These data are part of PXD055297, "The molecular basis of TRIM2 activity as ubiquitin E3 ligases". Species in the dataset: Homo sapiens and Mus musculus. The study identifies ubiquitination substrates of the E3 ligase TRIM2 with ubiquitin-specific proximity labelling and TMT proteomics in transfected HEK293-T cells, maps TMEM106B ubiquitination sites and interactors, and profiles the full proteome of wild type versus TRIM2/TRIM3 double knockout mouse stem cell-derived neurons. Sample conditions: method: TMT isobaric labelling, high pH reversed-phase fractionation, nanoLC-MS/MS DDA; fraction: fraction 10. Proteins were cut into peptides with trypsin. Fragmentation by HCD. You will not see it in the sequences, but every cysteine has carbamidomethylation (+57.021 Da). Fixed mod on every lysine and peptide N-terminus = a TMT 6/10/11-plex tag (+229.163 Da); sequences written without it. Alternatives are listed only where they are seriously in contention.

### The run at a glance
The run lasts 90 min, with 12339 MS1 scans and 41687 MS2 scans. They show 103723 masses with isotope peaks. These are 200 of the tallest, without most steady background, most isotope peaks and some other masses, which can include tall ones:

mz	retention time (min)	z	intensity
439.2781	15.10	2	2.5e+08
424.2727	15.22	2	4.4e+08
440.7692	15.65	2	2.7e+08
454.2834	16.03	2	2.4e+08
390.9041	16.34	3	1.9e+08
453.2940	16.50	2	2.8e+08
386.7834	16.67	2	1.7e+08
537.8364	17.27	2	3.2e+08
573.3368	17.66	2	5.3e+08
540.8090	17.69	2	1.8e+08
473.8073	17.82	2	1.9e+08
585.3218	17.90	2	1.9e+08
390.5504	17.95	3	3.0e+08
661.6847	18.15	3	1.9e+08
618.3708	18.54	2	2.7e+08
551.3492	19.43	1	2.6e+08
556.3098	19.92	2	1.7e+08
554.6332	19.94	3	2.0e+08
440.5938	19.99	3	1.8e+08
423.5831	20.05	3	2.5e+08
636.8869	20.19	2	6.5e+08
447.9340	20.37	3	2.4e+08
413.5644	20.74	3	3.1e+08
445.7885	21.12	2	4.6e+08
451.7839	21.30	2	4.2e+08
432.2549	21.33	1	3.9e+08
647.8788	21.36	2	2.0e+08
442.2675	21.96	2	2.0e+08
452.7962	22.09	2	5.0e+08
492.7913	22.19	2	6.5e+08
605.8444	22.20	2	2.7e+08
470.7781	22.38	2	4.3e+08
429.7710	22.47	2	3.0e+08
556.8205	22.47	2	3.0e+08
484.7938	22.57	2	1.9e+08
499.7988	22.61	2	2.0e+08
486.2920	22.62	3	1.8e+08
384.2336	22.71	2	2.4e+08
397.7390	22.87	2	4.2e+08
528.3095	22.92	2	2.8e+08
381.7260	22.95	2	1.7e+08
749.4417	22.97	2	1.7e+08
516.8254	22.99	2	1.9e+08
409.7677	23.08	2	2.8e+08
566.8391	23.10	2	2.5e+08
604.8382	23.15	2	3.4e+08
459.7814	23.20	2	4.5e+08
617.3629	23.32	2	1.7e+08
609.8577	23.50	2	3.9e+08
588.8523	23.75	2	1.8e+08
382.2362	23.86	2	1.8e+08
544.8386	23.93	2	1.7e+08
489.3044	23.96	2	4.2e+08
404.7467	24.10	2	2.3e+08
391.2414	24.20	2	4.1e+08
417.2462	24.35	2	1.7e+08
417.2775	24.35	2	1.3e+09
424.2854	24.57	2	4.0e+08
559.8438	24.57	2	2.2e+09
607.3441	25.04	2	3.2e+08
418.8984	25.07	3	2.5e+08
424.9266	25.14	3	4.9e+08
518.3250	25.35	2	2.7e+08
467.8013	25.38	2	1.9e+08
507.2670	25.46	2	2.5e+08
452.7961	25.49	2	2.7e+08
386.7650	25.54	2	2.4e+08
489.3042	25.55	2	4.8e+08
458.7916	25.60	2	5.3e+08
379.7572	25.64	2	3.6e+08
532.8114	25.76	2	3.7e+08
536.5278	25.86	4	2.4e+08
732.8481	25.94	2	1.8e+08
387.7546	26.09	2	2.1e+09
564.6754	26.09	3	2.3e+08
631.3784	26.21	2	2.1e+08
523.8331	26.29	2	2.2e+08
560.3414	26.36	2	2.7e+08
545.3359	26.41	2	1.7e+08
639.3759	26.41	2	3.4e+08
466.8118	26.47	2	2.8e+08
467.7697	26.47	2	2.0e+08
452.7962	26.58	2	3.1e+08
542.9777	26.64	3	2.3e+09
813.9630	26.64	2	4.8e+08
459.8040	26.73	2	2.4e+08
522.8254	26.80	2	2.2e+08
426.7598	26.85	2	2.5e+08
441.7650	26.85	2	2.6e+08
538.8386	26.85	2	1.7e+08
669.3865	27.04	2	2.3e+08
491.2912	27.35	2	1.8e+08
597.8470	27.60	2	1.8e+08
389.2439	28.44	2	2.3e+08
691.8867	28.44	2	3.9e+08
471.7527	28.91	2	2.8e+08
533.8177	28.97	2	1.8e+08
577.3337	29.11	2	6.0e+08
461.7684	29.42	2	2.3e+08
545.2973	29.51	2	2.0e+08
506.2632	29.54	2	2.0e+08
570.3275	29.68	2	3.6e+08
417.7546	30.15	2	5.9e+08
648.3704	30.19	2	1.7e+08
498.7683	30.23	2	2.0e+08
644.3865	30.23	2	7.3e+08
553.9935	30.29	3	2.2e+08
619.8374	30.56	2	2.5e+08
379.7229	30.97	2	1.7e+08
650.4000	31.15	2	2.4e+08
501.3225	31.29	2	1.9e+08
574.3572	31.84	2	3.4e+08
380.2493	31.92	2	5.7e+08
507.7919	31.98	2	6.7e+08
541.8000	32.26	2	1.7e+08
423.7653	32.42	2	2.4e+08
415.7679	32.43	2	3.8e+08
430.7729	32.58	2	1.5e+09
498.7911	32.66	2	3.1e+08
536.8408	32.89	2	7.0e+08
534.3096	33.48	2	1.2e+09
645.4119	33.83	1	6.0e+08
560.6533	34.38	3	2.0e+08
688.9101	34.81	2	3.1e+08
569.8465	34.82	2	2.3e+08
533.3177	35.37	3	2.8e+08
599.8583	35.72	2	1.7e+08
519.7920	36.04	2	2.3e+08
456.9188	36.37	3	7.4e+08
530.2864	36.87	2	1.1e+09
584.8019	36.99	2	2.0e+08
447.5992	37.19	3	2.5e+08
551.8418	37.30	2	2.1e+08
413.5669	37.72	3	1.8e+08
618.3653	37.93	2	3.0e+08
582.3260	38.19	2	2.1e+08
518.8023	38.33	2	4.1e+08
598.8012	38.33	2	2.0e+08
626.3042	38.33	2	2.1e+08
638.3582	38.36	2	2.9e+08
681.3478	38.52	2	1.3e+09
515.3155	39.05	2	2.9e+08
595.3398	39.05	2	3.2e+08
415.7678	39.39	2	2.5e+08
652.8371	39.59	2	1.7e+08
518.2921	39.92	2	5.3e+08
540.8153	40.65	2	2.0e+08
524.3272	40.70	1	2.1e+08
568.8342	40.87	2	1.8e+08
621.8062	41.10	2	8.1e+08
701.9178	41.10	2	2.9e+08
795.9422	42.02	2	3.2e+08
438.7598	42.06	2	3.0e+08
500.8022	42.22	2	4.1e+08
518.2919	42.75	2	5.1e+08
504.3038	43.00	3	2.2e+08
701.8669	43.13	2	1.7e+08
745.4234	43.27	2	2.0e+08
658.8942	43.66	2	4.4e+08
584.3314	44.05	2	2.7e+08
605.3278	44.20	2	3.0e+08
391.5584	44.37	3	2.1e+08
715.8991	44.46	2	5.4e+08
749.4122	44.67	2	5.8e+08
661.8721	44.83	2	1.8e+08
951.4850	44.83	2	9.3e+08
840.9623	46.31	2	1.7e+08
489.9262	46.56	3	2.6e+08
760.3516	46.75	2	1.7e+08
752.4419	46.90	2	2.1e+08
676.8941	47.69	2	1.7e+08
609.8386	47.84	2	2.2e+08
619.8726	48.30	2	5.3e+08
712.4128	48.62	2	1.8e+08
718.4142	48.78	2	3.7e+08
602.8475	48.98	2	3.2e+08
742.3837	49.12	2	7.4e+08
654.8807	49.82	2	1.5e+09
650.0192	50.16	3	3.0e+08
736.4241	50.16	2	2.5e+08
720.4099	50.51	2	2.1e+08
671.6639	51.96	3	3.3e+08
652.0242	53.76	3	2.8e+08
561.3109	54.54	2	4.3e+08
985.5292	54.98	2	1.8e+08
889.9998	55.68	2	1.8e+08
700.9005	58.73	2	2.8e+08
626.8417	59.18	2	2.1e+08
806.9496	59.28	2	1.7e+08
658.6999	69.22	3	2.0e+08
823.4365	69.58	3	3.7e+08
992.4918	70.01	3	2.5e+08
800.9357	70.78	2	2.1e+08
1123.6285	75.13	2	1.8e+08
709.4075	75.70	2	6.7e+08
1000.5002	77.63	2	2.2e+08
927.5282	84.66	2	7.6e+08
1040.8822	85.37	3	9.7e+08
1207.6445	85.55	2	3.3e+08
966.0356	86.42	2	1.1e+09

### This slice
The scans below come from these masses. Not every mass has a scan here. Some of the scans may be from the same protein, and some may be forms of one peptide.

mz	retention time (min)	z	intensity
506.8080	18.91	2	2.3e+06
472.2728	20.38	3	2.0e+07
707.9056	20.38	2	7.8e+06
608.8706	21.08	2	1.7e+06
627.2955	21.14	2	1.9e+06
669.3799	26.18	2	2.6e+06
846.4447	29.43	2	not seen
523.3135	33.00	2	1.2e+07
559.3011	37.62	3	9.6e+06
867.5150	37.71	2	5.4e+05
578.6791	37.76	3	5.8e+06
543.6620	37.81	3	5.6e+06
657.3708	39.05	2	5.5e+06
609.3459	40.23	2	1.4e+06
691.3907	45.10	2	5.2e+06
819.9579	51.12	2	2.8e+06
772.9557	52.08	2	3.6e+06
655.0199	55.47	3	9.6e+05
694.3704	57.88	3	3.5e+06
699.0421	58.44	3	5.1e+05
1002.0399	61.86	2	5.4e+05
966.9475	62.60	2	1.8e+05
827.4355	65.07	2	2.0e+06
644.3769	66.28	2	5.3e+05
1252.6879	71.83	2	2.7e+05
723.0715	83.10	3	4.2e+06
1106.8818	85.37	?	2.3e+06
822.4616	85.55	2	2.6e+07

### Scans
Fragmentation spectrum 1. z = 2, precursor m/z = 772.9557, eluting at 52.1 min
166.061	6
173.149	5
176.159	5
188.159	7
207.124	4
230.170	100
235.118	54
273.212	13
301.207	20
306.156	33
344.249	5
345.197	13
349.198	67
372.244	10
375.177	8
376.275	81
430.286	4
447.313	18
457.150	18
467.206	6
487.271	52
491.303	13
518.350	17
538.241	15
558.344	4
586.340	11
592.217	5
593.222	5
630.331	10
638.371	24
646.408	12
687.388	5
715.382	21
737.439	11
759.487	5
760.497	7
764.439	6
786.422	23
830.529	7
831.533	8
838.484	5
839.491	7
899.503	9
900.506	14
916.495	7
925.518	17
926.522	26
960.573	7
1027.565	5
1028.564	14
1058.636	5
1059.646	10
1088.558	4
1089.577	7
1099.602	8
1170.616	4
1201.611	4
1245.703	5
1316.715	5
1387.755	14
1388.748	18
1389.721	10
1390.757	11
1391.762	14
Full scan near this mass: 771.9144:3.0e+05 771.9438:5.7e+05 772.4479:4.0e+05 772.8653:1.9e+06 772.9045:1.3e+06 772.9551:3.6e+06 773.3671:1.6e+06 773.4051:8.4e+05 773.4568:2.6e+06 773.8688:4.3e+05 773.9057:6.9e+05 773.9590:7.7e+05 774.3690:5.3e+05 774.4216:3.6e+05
Sequences that fit: {"AADVEALQAAK": "99%"}
From: Nucleoprotein TPR (Tpr, F6ZDS4)
Fragment matches: whole tag 230.170, a1+ 273.212, b1+ 301.207, a2+ 344.249, b2+ 372.244, y1+ 376.275, y2-NH3+ 430.286, y2+ 447.313, b3+ 487.271, y3+ 518.350, a4+ 558.344, b4+ 586.340, y4+ 646.408, a5+ 687.388, b5+ 715.382, y5+ 759.487, parent-NH3++ 764.439, b6+ 786.422, y6+ 830.529, b7+ 899.503, b8+ 1027.565, y8+ 1058.636

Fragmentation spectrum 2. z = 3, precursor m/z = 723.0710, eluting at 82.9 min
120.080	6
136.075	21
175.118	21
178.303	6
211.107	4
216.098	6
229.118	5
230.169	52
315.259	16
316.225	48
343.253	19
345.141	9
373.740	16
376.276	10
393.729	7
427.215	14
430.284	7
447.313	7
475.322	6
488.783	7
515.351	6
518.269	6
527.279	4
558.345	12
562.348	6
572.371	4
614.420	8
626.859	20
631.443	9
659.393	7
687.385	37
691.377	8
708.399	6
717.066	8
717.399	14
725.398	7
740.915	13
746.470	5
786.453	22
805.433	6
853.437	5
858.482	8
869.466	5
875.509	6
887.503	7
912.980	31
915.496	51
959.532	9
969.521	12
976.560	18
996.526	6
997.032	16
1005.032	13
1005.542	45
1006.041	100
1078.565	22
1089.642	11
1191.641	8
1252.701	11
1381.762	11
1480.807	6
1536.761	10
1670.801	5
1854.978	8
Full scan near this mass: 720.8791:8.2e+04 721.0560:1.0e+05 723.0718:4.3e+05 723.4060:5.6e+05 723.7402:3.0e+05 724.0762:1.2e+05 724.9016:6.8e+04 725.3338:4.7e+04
Sequences that fit: {"LSQEVEYLTEDVKR": "99%"}
From: Nucleoprotein TPR (Tpr, F6ZDS4)
Fragment matches: imm(Y) 136.075, y1+ 175.118, internal-EV-H2O 211.107, internal-SQ 216.098, internal-EV 229.118, whole tag 230.169, a1+ 315.259, y3++ 316.225, b1+ 343.253, internal-SQE 345.141, y4++ 373.740, b2+ 430.284, y6++ 488.783, y2-NH3+ 515.351, b3+ 558.345, y3-NH3+ 614.420, y8++ 626.859, y3+ 631.443, a4+ 659.393, b4+ 687.385, y9++ 691.377, parent-H2O+++ 717.066, parent-NH3+++ 717.399, y10++ 740.915, y4+ 746.470, b5+ 786.453, y11++ 805.433, y5-NH3+ 858.482, y12++ 869.466, y5+ 875.509, a6+ 887.503, y13++ 912.980, b6+ 915.496, y6-NH3+ 959.532, y6+ 976.560, b7+ 1078.565, y7+ 1089.642, b8+ 1191.641, y8+ 1252.701, y10+ 1480.807, b11+ 1536.761

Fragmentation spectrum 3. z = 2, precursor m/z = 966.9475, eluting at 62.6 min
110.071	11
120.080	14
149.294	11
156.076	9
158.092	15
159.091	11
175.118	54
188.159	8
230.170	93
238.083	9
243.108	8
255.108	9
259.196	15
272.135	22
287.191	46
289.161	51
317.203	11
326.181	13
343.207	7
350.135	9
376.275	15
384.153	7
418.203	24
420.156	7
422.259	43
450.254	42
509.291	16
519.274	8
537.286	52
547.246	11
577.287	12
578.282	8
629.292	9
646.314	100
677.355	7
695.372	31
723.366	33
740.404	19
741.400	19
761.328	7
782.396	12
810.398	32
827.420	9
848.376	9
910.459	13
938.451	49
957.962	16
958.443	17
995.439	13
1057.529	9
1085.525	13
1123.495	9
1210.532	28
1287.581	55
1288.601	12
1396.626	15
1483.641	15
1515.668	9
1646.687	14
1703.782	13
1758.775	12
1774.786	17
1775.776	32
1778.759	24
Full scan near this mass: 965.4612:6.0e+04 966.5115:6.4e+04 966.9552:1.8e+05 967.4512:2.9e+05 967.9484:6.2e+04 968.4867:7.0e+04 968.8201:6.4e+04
Sequences that fit: {"GYSWSQFSDVEENR": "99%"}
From: Bcl-2-like protein 1 (Bcl2l1, Q64373)
Fragment matches: imm(F) 120.080, y1-NH3+ 158.092, imm(W) 159.091, y1+ 175.118, whole tag 230.170, a1+ 259.196, y2-NH3+ 272.135, b1+ 287.191, y2+ 289.161, internal-FSD 350.135, y3+ 418.203, a2+ 422.259, b2+ 450.254, a3+ 509.291, b3-H2O+ 519.274, b3+ 537.286, y4+ 547.246, y5-NH3+ 629.292, y5+ 646.314, a4+ 695.372, b4+ 723.366, a5+ 782.396, b5+ 810.398, y7+ 848.376, a6+ 910.459, b6+ 938.451, parent-NH3++ 958.443, y8+ 995.439, a7+ 1057.529, b7+ 1085.525, y9+ 1123.495, y10+ 1210.532, b9+ 1287.581, y12+ 1483.641, b13+ 1758.775

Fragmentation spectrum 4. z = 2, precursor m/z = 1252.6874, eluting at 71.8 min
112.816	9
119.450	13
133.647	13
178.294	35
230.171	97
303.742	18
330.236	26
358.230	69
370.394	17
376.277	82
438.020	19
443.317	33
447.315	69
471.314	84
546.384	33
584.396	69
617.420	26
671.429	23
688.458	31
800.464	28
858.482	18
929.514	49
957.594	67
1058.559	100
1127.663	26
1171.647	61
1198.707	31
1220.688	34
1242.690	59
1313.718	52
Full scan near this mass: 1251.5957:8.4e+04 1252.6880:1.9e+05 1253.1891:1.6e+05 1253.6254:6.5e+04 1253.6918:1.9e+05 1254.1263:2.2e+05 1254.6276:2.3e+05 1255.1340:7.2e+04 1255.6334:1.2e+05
Sequences that fit: {"GAILSEEELAAM(ox)SPTAAAVAK": "99%"}
From: Nucleoprotein TPR (Tpr, F6ZDS4)
Fragment matches: whole tag 230.171, a2+ 330.236, b2+ 358.230, y1+ 376.277, a3+ 443.317, y2+ 447.315, b3+ 471.314, y3+ 546.384, b4+ 584.396, y4+ 617.420, b5+ 671.429, y5+ 688.458, b6+ 800.464, b7+ 929.514, y8+ 957.594, b8+ 1058.559, y10-CH4SO+ 1127.663, b9+ 1171.647, y11-CH4SO+ 1198.707, parent-CH4SO++ 1220.688, b10+ 1242.690, b11+ 1313.718

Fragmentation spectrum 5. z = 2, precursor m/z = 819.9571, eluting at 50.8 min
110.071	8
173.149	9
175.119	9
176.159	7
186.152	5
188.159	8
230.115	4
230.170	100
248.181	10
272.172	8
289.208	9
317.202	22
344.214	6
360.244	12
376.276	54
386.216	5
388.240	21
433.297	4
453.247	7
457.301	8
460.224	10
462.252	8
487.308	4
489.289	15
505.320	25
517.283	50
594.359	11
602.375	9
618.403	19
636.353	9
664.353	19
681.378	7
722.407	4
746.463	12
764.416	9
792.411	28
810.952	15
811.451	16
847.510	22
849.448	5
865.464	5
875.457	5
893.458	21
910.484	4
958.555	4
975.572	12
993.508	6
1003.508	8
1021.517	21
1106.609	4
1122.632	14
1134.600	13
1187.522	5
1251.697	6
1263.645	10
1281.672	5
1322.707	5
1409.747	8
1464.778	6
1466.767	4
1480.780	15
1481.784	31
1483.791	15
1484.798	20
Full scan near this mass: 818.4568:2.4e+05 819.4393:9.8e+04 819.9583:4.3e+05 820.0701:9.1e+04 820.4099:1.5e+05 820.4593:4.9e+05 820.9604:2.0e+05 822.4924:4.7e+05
Sequences that fit: {"SAEFQTQLEK": "99%"}
From: Nucleoprotein TPR (Tpr, F6ZDS4)
Fragment matches: internal-QT 230.115, whole tag 230.170, a1+ 289.208, b1+ 317.202, a2+ 360.244, y1+ 376.276, b2+ 388.240, y2-H2O+ 487.308, a3+ 489.289, y2+ 505.320, b3+ 517.283, y3+ 618.403, a4+ 636.353, b4+ 664.353, y4+ 746.463, a5+ 764.416, b5+ 792.411, parent-H2O++ 810.952, parent-NH3++ 811.451, y5+ 847.510, a6+ 865.464, b6+ 893.458, y6+ 975.572, b7-H2O+ 1003.508, b7+ 1021.517, a8+ 1106.609, y7+ 1122.632, b8+ 1134.600, b9+ 1263.645, y9+ 1322.707

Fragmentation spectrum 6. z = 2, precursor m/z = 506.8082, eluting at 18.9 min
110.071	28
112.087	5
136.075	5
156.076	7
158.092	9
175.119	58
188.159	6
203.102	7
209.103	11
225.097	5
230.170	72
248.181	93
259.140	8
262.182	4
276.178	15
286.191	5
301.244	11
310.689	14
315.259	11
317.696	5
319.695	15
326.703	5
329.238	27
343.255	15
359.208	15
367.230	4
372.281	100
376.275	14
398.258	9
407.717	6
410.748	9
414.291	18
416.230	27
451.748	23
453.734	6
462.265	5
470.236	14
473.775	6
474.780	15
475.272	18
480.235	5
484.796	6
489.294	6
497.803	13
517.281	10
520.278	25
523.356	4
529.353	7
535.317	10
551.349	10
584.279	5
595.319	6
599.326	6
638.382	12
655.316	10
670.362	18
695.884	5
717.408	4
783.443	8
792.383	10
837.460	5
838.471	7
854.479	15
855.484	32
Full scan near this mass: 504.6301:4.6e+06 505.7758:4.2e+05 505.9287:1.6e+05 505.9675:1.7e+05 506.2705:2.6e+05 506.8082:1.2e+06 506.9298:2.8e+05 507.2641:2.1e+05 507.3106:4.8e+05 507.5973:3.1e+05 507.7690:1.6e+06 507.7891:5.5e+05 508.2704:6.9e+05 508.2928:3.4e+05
Sequences that fit: {"LAHSVTR": "95%"}
From: Bone morphogenetic protein receptor type-2 (Bmpr2, O35607)
Fragment matches: imm(H) 110.071, imm(R-NH3) 112.087, y1-NH3+ 158.092, y1+ 175.119, whole tag 230.170, y2-NH3+ 259.140, b4-H2O++ 310.689, a1+ 315.259, b4++ 319.695, b1+ 343.255, b6-H2O++ 410.748, b2+ 414.291, y4+ 462.265, parent-H2O++ 497.803, a3+ 523.356, b3+ 551.349, y5+ 599.326, b4+ 638.382, y6+ 670.362

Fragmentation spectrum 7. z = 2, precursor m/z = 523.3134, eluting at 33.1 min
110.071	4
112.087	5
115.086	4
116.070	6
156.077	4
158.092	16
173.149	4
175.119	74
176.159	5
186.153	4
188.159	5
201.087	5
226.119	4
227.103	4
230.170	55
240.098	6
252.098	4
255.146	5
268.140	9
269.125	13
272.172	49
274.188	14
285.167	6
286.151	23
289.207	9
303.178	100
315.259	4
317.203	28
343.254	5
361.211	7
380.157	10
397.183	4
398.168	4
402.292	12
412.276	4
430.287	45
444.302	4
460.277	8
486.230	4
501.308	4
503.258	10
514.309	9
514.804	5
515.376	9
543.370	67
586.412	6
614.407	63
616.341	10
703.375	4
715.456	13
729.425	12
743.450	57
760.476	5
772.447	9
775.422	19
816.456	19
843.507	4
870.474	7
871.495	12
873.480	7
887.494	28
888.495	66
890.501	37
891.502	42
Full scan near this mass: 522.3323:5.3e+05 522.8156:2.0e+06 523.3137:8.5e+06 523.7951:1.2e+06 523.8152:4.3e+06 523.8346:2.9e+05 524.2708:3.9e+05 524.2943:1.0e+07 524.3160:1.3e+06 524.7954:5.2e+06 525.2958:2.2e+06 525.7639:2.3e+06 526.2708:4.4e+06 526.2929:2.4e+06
Sequences that fit: {"SLLAEQR": "99%"}
From: Nucleoprotein TPR (Tpr, F6ZDS4) (or a close relative)
Fragment matches: imm(R-NH3) 112.087, y1-NH3+ 158.092, y1+ 175.119, internal-AE 201.087, whole tag 230.170, y2-H2O+ 285.167, y2-NH3+ 286.151, a1+ 289.207, y2+ 303.178, b1+ 317.203, a2+ 402.292, b2-H2O+ 412.276, b2+ 430.287, y4-NH3+ 486.230, y4+ 503.258, parent-H2O++ 514.309, parent-NH3++ 514.804, a3+ 515.376, b3+ 543.370, a4+ 586.412, b4+ 614.407, y5+ 616.341, a5+ 715.456, y6+ 729.425, b5+ 743.450

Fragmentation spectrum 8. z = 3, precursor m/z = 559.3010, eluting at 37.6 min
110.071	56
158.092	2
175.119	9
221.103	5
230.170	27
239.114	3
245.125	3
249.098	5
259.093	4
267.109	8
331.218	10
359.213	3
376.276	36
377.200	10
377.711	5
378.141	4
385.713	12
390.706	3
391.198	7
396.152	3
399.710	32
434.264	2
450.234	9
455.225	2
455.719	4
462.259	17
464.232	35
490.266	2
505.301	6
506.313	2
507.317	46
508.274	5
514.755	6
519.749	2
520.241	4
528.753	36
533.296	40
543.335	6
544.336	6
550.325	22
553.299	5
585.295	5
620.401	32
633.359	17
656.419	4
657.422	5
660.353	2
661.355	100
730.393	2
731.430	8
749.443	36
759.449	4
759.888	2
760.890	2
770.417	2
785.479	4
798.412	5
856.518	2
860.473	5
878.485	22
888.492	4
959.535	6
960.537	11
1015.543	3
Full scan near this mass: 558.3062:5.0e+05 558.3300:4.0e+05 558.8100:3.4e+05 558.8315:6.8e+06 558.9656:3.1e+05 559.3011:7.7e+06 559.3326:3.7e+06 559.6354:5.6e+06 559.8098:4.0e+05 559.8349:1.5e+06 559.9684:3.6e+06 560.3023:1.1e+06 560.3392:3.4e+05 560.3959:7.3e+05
Sequences that fit: {"TMAQHEELMK": "99%"}
From: Nucleoprotein TPR (Tpr, F6ZDS4)
Fragment matches: imm(H) 110.071, whole tag 230.170, internal-HE-CO 239.114, internal-HE-H2O 249.098, internal-EE 259.093, internal-HE 267.109, b1+ 331.218, y1+ 376.276, internal-HEE-H2O 378.141, b5-H2O++ 390.706, b5-NH3++ 391.198, internal-HEE 396.152, b5++ 399.710, a2+ 434.264, b6-H2O++ 455.225, b6-NH3++ 455.719, b2+ 462.259, b6++ 464.232, a3+ 505.301, y2+ 507.317, y6++ 508.274, b7-H2O++ 519.749, b7-NH3++ 520.241, b7++ 528.753, b3+ 533.296, parent-H2O+++ 553.299, b8++ 585.295, y3+ 620.401, a4+ 633.359, b4+ 661.355, y4-H2O+ 731.430, y4+ 749.443, a5+ 770.417, b5+ 798.412, y5-H2O+ 860.473, y5+ 878.485, y6+ 1015.543

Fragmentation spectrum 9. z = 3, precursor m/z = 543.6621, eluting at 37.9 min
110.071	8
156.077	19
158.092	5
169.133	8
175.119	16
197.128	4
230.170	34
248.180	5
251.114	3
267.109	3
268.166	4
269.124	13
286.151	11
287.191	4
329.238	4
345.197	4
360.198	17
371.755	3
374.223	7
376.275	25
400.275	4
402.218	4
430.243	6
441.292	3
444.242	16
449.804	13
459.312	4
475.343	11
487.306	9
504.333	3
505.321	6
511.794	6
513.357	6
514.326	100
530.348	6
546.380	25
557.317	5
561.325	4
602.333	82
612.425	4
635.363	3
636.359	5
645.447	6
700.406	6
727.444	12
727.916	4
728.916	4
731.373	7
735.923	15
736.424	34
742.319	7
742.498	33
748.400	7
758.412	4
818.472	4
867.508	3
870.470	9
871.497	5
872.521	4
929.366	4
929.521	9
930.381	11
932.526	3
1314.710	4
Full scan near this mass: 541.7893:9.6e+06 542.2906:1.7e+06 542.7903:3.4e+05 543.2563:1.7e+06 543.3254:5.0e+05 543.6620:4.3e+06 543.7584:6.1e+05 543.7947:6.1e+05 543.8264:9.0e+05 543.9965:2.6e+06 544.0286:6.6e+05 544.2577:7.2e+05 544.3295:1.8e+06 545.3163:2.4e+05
Sequences that fit: {"GSLDERPVAVK": "99%"}
From: Bone morphogenetic protein receptor type-2 (Bmpr2, O35607)
Fragment matches: internal-PV-CO 169.133, internal-PV 197.128, whole tag 230.170, internal-PVA 268.166, internal-ER 286.151, b1+ 287.191, y5++ 371.755, b2+ 374.223, y1+ 376.275, y6-NH3++ 441.292, b6++ 444.242, y6++ 449.804, a3+ 459.312, y2+ 475.343, b3+ 487.306, y7-H2O++ 505.321, y7++ 514.326, y3+ 546.380, b4+ 602.333, y4+ 645.447, b5+ 731.373, y5+ 742.498

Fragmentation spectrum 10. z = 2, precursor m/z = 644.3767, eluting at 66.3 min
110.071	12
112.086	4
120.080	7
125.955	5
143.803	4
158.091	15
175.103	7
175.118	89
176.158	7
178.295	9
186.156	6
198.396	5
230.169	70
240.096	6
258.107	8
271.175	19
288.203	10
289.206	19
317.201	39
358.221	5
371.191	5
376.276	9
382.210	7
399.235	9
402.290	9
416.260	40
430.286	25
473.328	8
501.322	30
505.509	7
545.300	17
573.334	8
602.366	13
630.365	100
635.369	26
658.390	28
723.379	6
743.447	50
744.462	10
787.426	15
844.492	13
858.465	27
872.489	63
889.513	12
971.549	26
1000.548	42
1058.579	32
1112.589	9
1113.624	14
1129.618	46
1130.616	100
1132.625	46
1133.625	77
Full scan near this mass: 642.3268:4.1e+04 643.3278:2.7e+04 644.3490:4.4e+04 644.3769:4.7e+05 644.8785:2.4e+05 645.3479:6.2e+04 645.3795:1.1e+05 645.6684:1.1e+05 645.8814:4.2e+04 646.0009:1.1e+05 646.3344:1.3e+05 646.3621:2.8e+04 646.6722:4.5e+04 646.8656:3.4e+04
Sequences that fit: {"SLAELEQLR": "99%"}
From: Nucleoprotein TPR (Tpr, F6ZDS4)
Fragment matches: imm(R-NH3) 112.086, y1-NH3+ 158.091, y1+ 175.118, whole tag 230.169, internal-EQ-H2O 240.096, internal-EQ 258.107, y2-NH3+ 271.175, y2+ 288.203, a1+ 289.206, b1+ 317.201, internal-LEQ 371.191, y3-NH3+ 399.235, a2+ 402.290, y3+ 416.260, b2+ 430.286, a3+ 473.328, b3+ 501.322, y4+ 545.300, a4+ 602.366, b4+ 630.365, parent-H2O++ 635.369, y5+ 658.390, b5+ 743.447, y6+ 787.426, a6+ 844.492, y7+ 858.465, b6+ 872.489, y8+ 971.549, b7+ 1000.548, b8+ 1113.624

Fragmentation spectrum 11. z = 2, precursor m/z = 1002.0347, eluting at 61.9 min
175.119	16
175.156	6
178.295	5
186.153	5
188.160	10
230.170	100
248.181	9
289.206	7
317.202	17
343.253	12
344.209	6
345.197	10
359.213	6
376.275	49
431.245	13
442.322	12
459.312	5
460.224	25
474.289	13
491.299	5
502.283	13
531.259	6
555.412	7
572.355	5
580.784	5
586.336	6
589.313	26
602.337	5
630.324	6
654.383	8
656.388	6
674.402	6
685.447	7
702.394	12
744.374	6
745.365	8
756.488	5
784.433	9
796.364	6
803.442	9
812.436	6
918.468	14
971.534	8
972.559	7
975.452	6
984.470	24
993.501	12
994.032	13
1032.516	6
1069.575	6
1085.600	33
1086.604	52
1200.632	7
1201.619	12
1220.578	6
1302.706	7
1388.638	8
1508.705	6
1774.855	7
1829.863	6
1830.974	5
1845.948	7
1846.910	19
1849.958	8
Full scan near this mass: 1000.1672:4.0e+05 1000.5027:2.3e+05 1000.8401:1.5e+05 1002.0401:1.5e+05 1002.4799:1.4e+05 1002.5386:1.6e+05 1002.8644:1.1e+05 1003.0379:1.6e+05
Sequences that fit: {"SNASLTN(deam)NQNLIQSLR": "99%"}
From: Nucleoprotein TPR (Tpr, F6ZDS4)
Fragment matches: y1+ 175.119, whole tag 230.170, a1+ 289.206, b1+ 317.202, b2+ 431.245, a3+ 474.289, b3+ 502.283, b4+ 589.313, a5+ 674.402, b5+ 702.394, b6+ 803.442, b7+ 918.468, b8+ 1032.516, y9+ 1085.600, y10+ 1200.632

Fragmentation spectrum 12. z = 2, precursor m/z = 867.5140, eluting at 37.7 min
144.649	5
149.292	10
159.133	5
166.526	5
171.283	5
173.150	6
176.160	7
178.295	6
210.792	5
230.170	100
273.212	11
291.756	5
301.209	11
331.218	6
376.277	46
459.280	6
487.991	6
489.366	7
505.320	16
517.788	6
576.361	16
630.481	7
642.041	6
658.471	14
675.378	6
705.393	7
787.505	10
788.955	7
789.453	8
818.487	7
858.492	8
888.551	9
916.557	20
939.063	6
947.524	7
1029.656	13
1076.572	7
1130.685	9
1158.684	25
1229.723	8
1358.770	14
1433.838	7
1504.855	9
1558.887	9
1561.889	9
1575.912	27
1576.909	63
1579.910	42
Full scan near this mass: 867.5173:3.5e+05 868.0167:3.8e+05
Sequences that fit: {"AKEELEAEK": "99%"}
From: Nucleoprotein TPR (Tpr, F6ZDS4)
Fragment matches: whole tag 230.170, a1+ 273.212, b1+ 301.209, y1+ 376.277, y2+ 505.320, y3+ 576.361, a2+ 630.481, b2+ 658.471, y4+ 705.393, b3+ 787.505, y5+ 818.487, b4+ 916.557, y6+ 947.524, b5+ 1029.656, y7+ 1076.572, a6+ 1130.685, b6+ 1158.684, b7+ 1229.723, b8+ 1358.770, y8+ 1433.838

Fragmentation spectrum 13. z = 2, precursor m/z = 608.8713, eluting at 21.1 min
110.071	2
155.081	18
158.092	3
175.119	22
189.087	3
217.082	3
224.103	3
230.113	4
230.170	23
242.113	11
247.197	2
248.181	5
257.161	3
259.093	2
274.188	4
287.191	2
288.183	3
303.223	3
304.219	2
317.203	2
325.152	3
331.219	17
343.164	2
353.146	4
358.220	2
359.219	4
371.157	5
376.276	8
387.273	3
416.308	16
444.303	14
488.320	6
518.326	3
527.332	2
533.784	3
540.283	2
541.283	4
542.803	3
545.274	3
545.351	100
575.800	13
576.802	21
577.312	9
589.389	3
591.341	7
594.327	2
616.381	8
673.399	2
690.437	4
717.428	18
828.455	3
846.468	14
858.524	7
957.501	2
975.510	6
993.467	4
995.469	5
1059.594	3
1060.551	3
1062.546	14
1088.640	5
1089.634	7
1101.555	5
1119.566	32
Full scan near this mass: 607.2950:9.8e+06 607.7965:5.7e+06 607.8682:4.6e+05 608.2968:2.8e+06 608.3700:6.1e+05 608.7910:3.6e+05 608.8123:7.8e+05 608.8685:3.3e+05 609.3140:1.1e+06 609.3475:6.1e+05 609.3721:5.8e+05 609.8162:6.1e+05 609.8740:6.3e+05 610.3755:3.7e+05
Sequences that fit: no confident match

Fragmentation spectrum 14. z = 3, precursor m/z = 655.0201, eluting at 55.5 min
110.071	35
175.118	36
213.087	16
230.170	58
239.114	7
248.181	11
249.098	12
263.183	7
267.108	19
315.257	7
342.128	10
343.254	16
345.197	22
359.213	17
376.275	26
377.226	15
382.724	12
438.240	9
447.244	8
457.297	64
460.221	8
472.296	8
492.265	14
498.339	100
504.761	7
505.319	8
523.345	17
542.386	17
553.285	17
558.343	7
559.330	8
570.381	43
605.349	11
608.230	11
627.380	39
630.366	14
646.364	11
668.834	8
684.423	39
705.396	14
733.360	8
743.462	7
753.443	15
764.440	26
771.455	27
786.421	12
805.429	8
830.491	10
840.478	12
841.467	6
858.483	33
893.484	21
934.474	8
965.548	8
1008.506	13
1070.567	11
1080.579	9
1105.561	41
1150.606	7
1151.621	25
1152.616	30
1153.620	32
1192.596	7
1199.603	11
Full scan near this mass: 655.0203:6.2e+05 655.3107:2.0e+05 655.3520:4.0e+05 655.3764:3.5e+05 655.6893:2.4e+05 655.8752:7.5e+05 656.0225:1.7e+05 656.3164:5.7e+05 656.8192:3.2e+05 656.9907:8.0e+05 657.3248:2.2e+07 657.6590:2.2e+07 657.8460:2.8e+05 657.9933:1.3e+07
Sequences that fit: {"LNINSSPDEHEPLLR": "99%"}
From: Bone morphogenetic protein receptor type-2 (Bmpr2, O35607)
Fragment matches: imm(H) 110.071, y1+ 175.118, internal-PD 213.087, whole tag 230.170, internal-EH-CO 239.114, internal-EH-H2O 249.098, internal-EH 267.108, a1+ 315.257, internal-PDE 342.128, b1+ 343.254, y6++ 382.724, y7-H2O++ 438.240, y7++ 447.244, b2+ 457.297, y4+ 498.339, y8++ 504.761, a3+ 542.386, y9++ 553.285, b3+ 570.381, internal-PDEHE 608.230, y5+ 627.380, b10++ 668.834, b4+ 684.423, b11++ 733.360, a5+ 743.462, b5-H2O+ 753.443, y6+ 764.440, b5+ 771.455, a6+ 830.491, b6-H2O+ 840.478, b6-NH3+ 841.467, b6+ 858.483, y7+ 893.484, y8+ 1008.506, b8+ 1070.567, y9+ 1105.561, y10+ 1192.596, b9+ 1199.603
Probably mixed in: DFLAEEK/2 at m/z 655.37, with y1+ 376.275, b2+ 492.265, y2+ 505.319, b3+ 605.349, y4+ 705.396, b5+ 805.429, b6+ 934.474, y6+ 965.548

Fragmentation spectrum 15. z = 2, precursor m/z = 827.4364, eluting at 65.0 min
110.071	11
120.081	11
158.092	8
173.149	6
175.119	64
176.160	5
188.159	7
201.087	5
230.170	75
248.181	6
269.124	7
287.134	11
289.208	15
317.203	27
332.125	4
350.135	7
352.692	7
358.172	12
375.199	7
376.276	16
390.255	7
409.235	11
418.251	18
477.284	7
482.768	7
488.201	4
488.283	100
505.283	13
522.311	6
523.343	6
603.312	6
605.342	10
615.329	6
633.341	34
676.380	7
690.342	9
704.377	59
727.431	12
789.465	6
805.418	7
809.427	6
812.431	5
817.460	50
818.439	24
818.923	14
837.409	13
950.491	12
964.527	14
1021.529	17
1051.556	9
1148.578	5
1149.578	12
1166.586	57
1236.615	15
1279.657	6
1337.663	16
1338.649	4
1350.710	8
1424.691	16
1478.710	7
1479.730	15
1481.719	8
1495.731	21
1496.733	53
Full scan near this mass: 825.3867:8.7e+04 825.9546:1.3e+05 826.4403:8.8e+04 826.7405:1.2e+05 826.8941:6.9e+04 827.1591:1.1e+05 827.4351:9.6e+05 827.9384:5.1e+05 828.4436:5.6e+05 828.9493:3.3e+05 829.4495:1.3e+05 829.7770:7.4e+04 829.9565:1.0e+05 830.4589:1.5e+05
Sequences that fit: {"STSQALFSDLAER": "99%"}
From: Calcium uptake protein 3, mitochondrial (Micu3, Q9CTY5)
Fragment matches: imm(F) 120.081, y1-NH3+ 158.092, y1+ 175.119, internal-AE 201.087, whole tag 230.170, y2-NH3+ 287.134, a1+ 289.208, b1+ 317.203, internal-FSD-H2O 332.125, internal-FSD 350.135, y3-NH3+ 358.172, y3+ 375.199, a2+ 390.255, b2+ 418.251, a3+ 477.284, y4+ 488.283, b3+ 505.283, y5+ 603.312, a4+ 605.342, b4-H2O+ 615.329, b4+ 633.341, a5+ 676.380, y6+ 690.342, b5+ 704.377, a6+ 789.465, b6+ 817.460, parent-H2O++ 818.439, parent-NH3++ 818.923, y7+ 837.409, y8+ 950.491, b7+ 964.527, y9+ 1021.529, b8+ 1051.556, b9-H2O+ 1148.578, y10+ 1149.578, b9+ 1166.586, y11+ 1236.615, b10+ 1279.657, y12+ 1337.663, b11+ 1350.710

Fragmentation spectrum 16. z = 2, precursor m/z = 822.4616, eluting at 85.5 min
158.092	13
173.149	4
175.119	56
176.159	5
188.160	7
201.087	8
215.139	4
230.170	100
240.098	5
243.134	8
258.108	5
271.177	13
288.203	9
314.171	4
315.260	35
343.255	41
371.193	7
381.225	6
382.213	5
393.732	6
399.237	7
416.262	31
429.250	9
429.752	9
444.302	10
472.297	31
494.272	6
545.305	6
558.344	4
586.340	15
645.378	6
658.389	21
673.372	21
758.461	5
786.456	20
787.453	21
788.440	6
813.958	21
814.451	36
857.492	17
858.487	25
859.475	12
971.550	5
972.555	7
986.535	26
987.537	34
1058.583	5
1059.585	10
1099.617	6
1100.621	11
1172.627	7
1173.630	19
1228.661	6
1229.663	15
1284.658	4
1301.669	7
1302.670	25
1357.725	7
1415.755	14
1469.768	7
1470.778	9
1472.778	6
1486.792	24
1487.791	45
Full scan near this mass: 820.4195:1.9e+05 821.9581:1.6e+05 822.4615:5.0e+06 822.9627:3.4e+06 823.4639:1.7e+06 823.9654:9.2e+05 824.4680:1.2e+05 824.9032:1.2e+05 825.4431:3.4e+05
Against scan 10, the neutral mass is about 356.17 Da heavier. Recurring here: scan 10's y1+, y2+, y3+, y4+, y5+ and y8+. Shifted by that mass: that scan's b1+ to 673.372 (b4+ here), b2+ to 786.456 (b5+ here), b3+ to 857.492 (b6+ here), b4+ to 986.535 (b7+ here), b5+ to 1099.617 (b8+ here).
Sequences that fit: {"LENSLAELEQLR": "99%"}
From: Nucleoprotein TPR (Tpr, F6ZDS4)
Fragment matches: y1-NH3+ 158.092, y1+ 175.119, internal-AE 201.087, internal-EL-CO 215.139, whole tag 230.170, internal-EQ-H2O 240.098, internal-EL 243.134, internal-EQ 258.108, y2-NH3+ 271.177, y2+ 288.203, internal-LAE 314.171, a1+ 315.260, b1+ 343.255, internal-LEQ 371.193, y3-NH3+ 399.237, y3+ 416.262, a2+ 444.302, b2+ 472.297, y4+ 545.305, a3+ 558.344, b3+ 586.340, a4+ 645.378, y5+ 658.389, b4+ 673.372, a5+ 758.461, b5+ 786.456, b6+ 857.492, y8+ 971.550, b7+ 986.535, y9+ 1058.583, b8+ 1099.617, y10+ 1172.627, b9+ 1228.661, y11+ 1301.669

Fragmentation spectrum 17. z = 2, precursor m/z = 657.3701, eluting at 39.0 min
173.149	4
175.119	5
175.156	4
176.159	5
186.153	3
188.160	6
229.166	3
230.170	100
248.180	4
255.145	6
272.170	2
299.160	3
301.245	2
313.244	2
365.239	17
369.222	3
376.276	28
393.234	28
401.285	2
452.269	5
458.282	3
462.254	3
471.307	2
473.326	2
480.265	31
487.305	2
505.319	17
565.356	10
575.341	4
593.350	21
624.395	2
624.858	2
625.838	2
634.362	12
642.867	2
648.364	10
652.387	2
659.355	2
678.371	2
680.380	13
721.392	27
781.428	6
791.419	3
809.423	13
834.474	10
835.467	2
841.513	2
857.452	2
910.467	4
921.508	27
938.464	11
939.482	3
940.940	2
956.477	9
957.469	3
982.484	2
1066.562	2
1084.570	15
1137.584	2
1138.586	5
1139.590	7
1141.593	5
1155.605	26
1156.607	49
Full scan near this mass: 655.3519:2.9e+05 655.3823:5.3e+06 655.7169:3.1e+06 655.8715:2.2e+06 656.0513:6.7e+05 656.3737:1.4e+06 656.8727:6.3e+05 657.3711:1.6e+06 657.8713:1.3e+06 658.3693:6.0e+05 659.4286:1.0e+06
Sequences that fit: {"YSISEEK": "99%"}
From: Calcium uptake protein 3, mitochondrial (Micu3, Q9CTY5)
Fragment matches: whole tag 230.170, a1+ 365.239, y1+ 376.276, b1+ 393.234, a2+ 452.269, b2-H2O+ 462.254, b2+ 480.265, y2-H2O+ 487.305, y2+ 505.319, a3+ 565.356, b3-H2O+ 575.341, b3+ 593.350, y3+ 634.362, parent-H2O++ 648.364, a4+ 652.387, b4+ 680.380, y4+ 721.392, a5+ 781.428, b5-H2O+ 791.419, b5+ 809.423, y5+ 834.474, a6+ 910.467, y6+ 921.508, b6+ 938.464

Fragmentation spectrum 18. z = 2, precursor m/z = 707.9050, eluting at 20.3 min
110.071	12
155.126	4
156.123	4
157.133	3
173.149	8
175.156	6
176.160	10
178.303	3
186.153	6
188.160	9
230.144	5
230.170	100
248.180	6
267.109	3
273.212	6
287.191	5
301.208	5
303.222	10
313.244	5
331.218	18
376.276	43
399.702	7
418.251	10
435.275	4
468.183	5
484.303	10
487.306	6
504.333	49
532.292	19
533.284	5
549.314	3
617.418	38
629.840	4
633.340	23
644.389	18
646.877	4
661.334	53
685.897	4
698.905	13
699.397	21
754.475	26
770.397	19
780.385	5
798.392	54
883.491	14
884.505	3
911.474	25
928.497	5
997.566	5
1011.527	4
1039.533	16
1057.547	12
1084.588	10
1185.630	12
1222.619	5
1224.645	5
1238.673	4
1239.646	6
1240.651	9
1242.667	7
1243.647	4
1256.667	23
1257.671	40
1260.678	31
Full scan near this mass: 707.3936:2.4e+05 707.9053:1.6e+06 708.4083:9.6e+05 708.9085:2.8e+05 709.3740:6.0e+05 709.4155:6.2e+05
Sequences that fit: {"TSNEHLQK": "99%"}
From: Nucleoprotein TPR (Tpr, F6ZDS4)
Fragment matches: imm(H) 110.071, whole tag 230.170, internal-EH 267.109, a1+ 303.222, b1+ 331.218, y1+ 376.276, b5++ 399.702, b2+ 418.251, internal-SNEH 468.183, y2-NH3+ 487.306, y2+ 504.333, b3+ 532.292, y3+ 617.418, a4+ 633.340, b4+ 661.334, parent-H2O++ 698.905, parent-NH3++ 699.397, y4+ 754.475, a5+ 770.397, b5-H2O+ 780.385, b5+ 798.392, b6+ 911.474, y6+ 997.566, b7+ 1039.533, y7+ 1084.588

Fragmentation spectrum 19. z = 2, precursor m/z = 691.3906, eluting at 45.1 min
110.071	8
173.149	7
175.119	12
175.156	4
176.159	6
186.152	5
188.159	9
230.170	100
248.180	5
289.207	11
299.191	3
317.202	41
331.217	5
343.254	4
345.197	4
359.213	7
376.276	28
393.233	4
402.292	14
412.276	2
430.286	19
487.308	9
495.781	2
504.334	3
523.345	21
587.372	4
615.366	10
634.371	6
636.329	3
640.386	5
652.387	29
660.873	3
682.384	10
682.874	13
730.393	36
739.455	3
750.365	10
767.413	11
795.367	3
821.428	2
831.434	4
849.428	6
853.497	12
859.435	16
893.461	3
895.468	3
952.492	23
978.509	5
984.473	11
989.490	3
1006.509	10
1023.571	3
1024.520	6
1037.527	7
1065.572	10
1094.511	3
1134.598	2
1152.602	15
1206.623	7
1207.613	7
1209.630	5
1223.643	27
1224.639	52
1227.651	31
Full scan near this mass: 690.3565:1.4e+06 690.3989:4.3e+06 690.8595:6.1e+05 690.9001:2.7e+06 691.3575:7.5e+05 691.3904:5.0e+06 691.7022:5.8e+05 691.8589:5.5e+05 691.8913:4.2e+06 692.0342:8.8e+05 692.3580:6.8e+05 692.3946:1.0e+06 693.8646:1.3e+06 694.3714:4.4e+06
Sequences that fit: {"SIGQDEFK": "99%"}
From: Calcium uptake protein 3, mitochondrial (Micu3, Q9CTY5)
Fragment matches: whole tag 230.170, a1+ 289.207, b1+ 317.202, y1+ 376.276, a2+ 402.292, b2-H2O+ 412.276, b2+ 430.286, b3+ 487.308, y2+ 523.345, a4+ 587.372, b4+ 615.366, y3-H2O+ 634.371, y3+ 652.387, parent-H2O++ 682.384, parent-NH3++ 682.874, b5+ 730.393, y4+ 767.413, b6+ 859.435, y5+ 895.468, y6+ 952.492, a7+ 978.509, b7+ 1006.509, y7+ 1065.572
Probably mixed in: YENNVMNIR/2 at m/z 691.36, with y1+ 175.119, b4+ 750.365, b5+ 849.428, y8+ 989.490, b7+ 1094.511

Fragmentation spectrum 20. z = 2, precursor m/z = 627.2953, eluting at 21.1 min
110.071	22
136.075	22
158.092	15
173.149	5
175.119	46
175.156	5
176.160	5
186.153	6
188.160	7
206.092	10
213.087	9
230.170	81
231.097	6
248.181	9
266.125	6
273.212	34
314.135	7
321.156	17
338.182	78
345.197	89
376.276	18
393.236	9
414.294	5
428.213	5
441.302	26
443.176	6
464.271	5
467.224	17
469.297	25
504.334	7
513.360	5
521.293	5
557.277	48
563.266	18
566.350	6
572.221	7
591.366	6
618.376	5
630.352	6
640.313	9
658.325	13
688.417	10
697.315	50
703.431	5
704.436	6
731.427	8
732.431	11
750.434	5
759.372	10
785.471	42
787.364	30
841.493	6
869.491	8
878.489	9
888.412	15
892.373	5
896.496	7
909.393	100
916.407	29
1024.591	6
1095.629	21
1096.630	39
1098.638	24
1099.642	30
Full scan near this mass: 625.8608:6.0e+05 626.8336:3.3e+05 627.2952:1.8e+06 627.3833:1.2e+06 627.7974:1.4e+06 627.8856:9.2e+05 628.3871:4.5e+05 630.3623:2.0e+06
Sequences that fit: {"DPDTEEYR": "99%"}
From: Nucleoprotein TPR (Tpr, F6ZDS4)
Fragment matches: imm(Y) 136.075, y1-NH3+ 158.092, y1+ 175.119, internal-PD 213.087, whole tag 230.170, internal-TE 231.097, internal-PDT 314.135, y2-NH3+ 321.156, y2+ 338.182, b1+ 345.197, internal-PDTE 443.176, y3+ 467.224, b3+ 557.277, internal-PDTEE 572.221, b4-H2O+ 640.313, b4+ 658.325, y5+ 697.315, a5+ 759.372, b5+ 787.364, a6+ 888.412, y7-NH3+ 892.373, y7+ 909.393, b6+ 916.407

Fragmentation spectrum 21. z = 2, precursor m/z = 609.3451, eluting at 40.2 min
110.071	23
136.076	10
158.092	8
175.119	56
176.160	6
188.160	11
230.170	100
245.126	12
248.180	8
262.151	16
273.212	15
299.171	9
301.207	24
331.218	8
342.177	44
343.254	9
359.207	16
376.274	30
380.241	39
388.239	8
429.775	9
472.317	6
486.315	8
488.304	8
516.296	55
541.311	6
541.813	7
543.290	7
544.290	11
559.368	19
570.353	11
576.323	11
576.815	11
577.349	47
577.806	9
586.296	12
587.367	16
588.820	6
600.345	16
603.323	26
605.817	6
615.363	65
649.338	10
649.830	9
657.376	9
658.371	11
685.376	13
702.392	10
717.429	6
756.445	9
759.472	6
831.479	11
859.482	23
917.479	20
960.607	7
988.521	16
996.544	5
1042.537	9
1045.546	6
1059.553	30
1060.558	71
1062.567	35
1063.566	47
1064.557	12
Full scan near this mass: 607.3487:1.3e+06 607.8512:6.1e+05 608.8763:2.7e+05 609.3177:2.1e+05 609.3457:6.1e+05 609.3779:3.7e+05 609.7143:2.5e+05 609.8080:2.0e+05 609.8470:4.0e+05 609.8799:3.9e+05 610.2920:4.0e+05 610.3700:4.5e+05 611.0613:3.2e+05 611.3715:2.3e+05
Sequences that fit: {"ASQVPFPSR": "99%"}
From: 3-hydroxyacyl-CoA dehydrogenase type-2 (Hsd17b10, O08756)
Fragment matches: y1-NH3+ 158.092, y1+ 175.119, whole tag 230.170, y2-NH3+ 245.126, y2+ 262.151, a1+ 273.212, b1+ 301.207, y3-NH3+ 342.177, y3+ 359.207, b2+ 388.239, a3+ 488.304, b3+ 516.296, y5-NH3+ 586.296, a4+ 587.367, parent-H2O++ 600.345, y5+ 603.323, b4+ 615.363, y6+ 702.392, b6+ 859.482, y8+ 917.479

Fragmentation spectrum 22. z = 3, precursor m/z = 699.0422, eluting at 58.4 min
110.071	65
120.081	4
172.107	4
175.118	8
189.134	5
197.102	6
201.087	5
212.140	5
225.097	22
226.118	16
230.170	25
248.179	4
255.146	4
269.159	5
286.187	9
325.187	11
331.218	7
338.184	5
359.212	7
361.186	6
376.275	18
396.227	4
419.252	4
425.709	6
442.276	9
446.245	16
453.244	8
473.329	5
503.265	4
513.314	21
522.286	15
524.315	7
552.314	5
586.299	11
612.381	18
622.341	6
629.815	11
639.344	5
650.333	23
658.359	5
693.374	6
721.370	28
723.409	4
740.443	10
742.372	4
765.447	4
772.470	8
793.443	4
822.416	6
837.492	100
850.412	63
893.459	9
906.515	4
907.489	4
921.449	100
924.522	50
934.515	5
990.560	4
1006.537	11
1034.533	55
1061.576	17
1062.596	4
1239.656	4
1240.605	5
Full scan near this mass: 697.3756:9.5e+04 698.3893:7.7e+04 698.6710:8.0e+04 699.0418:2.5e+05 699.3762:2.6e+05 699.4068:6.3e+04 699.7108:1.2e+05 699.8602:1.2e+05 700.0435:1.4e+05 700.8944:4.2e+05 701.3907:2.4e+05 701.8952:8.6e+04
Sequences that fit: {"TDGFAEAIHSPQVAGVPR(me)": "90%"}
From: Nucleoprotein TPR (Tpr, F6ZDS4)
Fragment matches: imm(H) 110.071, imm(F) 120.081, y1-NH3+ 172.107, y1+ 189.134, internal-HS-CO 197.102, internal-AE 201.087, internal-HS 225.097, internal-PQ 226.118, whole tag 230.170, y2-NH3+ 269.159, y2+ 286.187, internal-PQV 325.187, b1+ 331.218, y8++ 419.252, y4+ 442.276, b2+ 446.245, internal-PQVAG 453.244, b3+ 503.265, y5+ 513.314, y10-H2O++ 522.286, internal-PQVAGV 552.314, b9++ 586.299, y6+ 612.381, a4+ 622.341, b10++ 629.815, b4+ 650.333, a5+ 693.374, b5+ 721.370, y7+ 740.443, b12++ 742.372, a6+ 822.416, y8+ 837.492, b6+ 850.412, a7+ 893.459, y9-H2O+ 906.515, y9-NH3+ 907.489, b7+ 921.449, y9+ 924.522, a8+ 1006.537, b8+ 1034.533, y10+ 1061.576, b10-H2O+ 1240.605

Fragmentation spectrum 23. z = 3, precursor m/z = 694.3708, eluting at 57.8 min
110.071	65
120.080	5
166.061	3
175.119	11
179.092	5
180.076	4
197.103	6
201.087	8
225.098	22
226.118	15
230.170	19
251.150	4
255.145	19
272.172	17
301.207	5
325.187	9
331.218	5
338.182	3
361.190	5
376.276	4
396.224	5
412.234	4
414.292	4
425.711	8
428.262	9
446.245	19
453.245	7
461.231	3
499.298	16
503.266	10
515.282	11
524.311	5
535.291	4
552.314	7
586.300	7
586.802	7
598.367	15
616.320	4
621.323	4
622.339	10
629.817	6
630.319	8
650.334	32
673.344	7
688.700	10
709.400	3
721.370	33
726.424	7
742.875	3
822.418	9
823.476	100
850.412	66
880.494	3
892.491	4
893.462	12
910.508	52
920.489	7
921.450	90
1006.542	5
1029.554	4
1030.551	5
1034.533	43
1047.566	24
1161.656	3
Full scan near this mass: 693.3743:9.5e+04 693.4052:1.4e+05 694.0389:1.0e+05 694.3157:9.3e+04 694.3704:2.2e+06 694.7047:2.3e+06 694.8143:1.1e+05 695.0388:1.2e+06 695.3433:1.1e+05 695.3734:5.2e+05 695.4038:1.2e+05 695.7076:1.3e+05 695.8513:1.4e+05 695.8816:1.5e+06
Against scan 22, this peptide measures about 14.01 Da lighter. Recurring here: scan 22's b3+, b4+, b5+, b6+, b7+, b8+, b9++ and b10++. Shifted by that mass: that scan's y1+ to 175.119, y2+ to 272.172, y4+ to 428.262, y5+ to 499.298, y6+ to 598.367.
Sequences that fit: {"TDGFAEAIHSPQVAGVPR": "99%"}
From: Nucleoprotein TPR (Tpr, F6ZDS4)
Fragment matches: imm(H) 110.071, imm(F) 120.080, y1+ 175.119, internal-HS-CO 197.103, internal-AE 201.087, internal-HS 225.098, internal-PQ 226.118, whole tag 230.170, internal-IH 251.150, y2-NH3+ 255.145, y2+ 272.172, internal-PQV 325.187, b1+ 331.218, internal-IHS 338.182, internal-PQVA 396.224, y4+ 428.262, b2+ 446.245, internal-PQVAG 453.245, y5+ 499.298, b3+ 503.266, y10-H2O++ 515.282, internal-PQVAGV 552.314, b9++ 586.300, b9++ isotope 586.802, y6+ 598.367, a4+ 622.339, b10++ 629.817, b10++ isotope 630.319, b4+ 650.334, parent-NH3+++ 688.700, y7-NH3+ 709.400, b5+ 721.370, y7+ 726.424, a6+ 822.418, y8+ 823.476, b6+ 850.412, y9-H2O+ 892.491, a7+ 893.462, y9+ 910.508, b7+ 921.450, a8+ 1006.542, y10-H2O+ 1029.554, y10-NH3+ 1030.551, b8+ 1034.533, y10+ 1047.566

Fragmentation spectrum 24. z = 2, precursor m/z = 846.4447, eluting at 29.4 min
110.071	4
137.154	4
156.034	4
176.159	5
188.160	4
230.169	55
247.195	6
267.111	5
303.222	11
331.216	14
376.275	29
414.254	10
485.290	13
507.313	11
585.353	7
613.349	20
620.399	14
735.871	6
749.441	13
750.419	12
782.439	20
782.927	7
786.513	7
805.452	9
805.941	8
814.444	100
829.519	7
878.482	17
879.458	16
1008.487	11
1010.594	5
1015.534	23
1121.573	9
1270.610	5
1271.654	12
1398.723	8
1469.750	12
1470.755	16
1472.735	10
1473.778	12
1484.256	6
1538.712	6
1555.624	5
Relative to scan 8, the neutral mass is about 15.99 Da heavier. Recurring here: scan 8's b1+, y1+, y2+, y3+, y4+, y5+ and y6+.
Sequences that fit: {"TM(ox)AQHEELMK": "99%"}
From: Nucleoprotein TPR (Tpr, F6ZDS4)
Fragment matches: imm(H) 110.071, whole tag 230.169, a1+ 303.222, b1+ 331.216, y1+ 376.275, b2-CH4SO+ 414.254, b3-CH4SO+ 485.290, y2+ 507.313, b4-CH4SO+ 613.349, y3+ 620.399, y4+ 749.441, parent-CH4SO++ 814.444, y5+ 878.482, b7-CH4SO+ 1008.487, y6+ 1015.534, b8-CH4SO+ 1121.573

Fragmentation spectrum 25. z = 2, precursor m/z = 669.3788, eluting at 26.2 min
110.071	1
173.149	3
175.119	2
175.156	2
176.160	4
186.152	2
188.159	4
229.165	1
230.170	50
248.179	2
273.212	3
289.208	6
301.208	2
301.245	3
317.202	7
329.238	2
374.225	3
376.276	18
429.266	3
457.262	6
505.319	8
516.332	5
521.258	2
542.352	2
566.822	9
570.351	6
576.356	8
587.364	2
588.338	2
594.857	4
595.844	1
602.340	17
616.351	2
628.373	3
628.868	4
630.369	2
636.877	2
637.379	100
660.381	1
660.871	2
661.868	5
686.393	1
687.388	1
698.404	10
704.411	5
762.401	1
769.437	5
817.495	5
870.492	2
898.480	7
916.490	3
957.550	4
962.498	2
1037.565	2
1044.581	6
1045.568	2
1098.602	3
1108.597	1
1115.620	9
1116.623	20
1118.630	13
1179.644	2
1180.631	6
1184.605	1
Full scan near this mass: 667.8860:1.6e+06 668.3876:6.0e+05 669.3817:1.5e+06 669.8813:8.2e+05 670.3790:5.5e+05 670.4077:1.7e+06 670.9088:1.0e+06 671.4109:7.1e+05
Sequences that fit: {"SGM(ox)LQAEK": "99%"}
From: Nucleoprotein TPR (Tpr, F6ZDS4)
Fragment matches: whole tag 230.170, a1+ 289.208, b1+ 317.202, b2+ 374.225, y1+ 376.276, b3-CH4SO+ 457.262, y2+ 505.319, b3+ 521.258, y3+ 576.356, parent-CH4SO++ 637.379, parent-H2O++ 660.381, parent-NH3++ 660.871, y4-H2O+ 686.393, y4-NH3+ 687.388, b5-CH4SO+ 698.404, y4+ 704.411, b5+ 762.401, b6-CH4SO+ 769.437, y5+ 817.495, b7-CH4SO+ 898.480

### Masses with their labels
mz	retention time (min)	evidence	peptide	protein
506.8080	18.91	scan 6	LAHSVTR	Bmpr2
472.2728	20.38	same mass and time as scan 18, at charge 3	TSNEHLQK	Tpr
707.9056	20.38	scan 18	TSNEHLQK	Tpr
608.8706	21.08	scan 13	unknown	-
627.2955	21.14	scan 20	DPDTEEYR	Tpr
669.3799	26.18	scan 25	SGM(ox)LQAEK	Tpr
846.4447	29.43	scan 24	TM(ox)AQHEELMK	Tpr
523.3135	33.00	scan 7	SLLAEQR	Tpr (or a close relative)
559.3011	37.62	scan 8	TMAQHEELMK	Tpr
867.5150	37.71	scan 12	AKEELEAEK	Tpr
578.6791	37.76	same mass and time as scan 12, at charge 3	AKEELEAEK	Tpr
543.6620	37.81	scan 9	GSLDERPVAVK	Bmpr2
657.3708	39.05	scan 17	YSISEEK	Micu3
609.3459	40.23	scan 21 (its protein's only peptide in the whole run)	ASQVPFPSR	Hsd17b10 (rests on one peptide)
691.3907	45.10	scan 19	SIGQDEFK	Micu3
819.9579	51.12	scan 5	SAEFQTQLEK	Tpr
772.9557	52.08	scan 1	AADVEALQAAK	Tpr
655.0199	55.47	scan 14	LNINSSPDEHEPLLR	Bmpr2
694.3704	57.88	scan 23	TDGFAEAIHSPQVAGVPR	Tpr
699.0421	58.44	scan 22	TDGFAEAIHSPQVAGVPR(me)	Tpr
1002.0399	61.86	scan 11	SNASLTN(deam)NQNLIQSLR	Tpr
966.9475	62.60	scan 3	GYSWSQFSDVEENR	Bcl2l1
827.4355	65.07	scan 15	STSQALFSDLAER	Micu3
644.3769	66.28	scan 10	SLAELEQLR	Tpr
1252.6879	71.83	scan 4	GAILSEEELAAM(ox)SPTAAAVAK	Tpr
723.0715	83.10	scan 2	LSQEVEYLTEDVKR	Tpr
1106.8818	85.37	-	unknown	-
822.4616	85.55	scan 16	LENSLAELEQLR	Tpr

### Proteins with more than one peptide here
- Scans 1, 2, 4, 5, 7, 8, 10, 11, 12, 16, 18, 20, 22, 23, 24 and 25: 14 peptides of Nucleoprotein TPR (Tpr, F6ZDS4). These scans cover residues 190-198, 208-221, 319-326, 441-461, 657-668, 878-884, 1071-1080, 1164-1174, 1329-1338, 1392-1399, 1422-1429, 1459-1474 and 2214-2231 of its 2431 residues. 1 of the peptides could also come from a close relative.
- Scans 6, 9 and 14: 3 peptides of Bone morphogenetic protein receptor type-2 (Bmpr2, O35607). These scans cover residues 220-230, 304-310 and 858-872 of its 1038 residues.
- Scans 15, 17 and 19: 3 peptides of Calcium uptake protein 3, mitochondrial (Micu3, Q9CTY5). These scans cover residues 310-322, 406-412 and 445-452 of its 523 residues.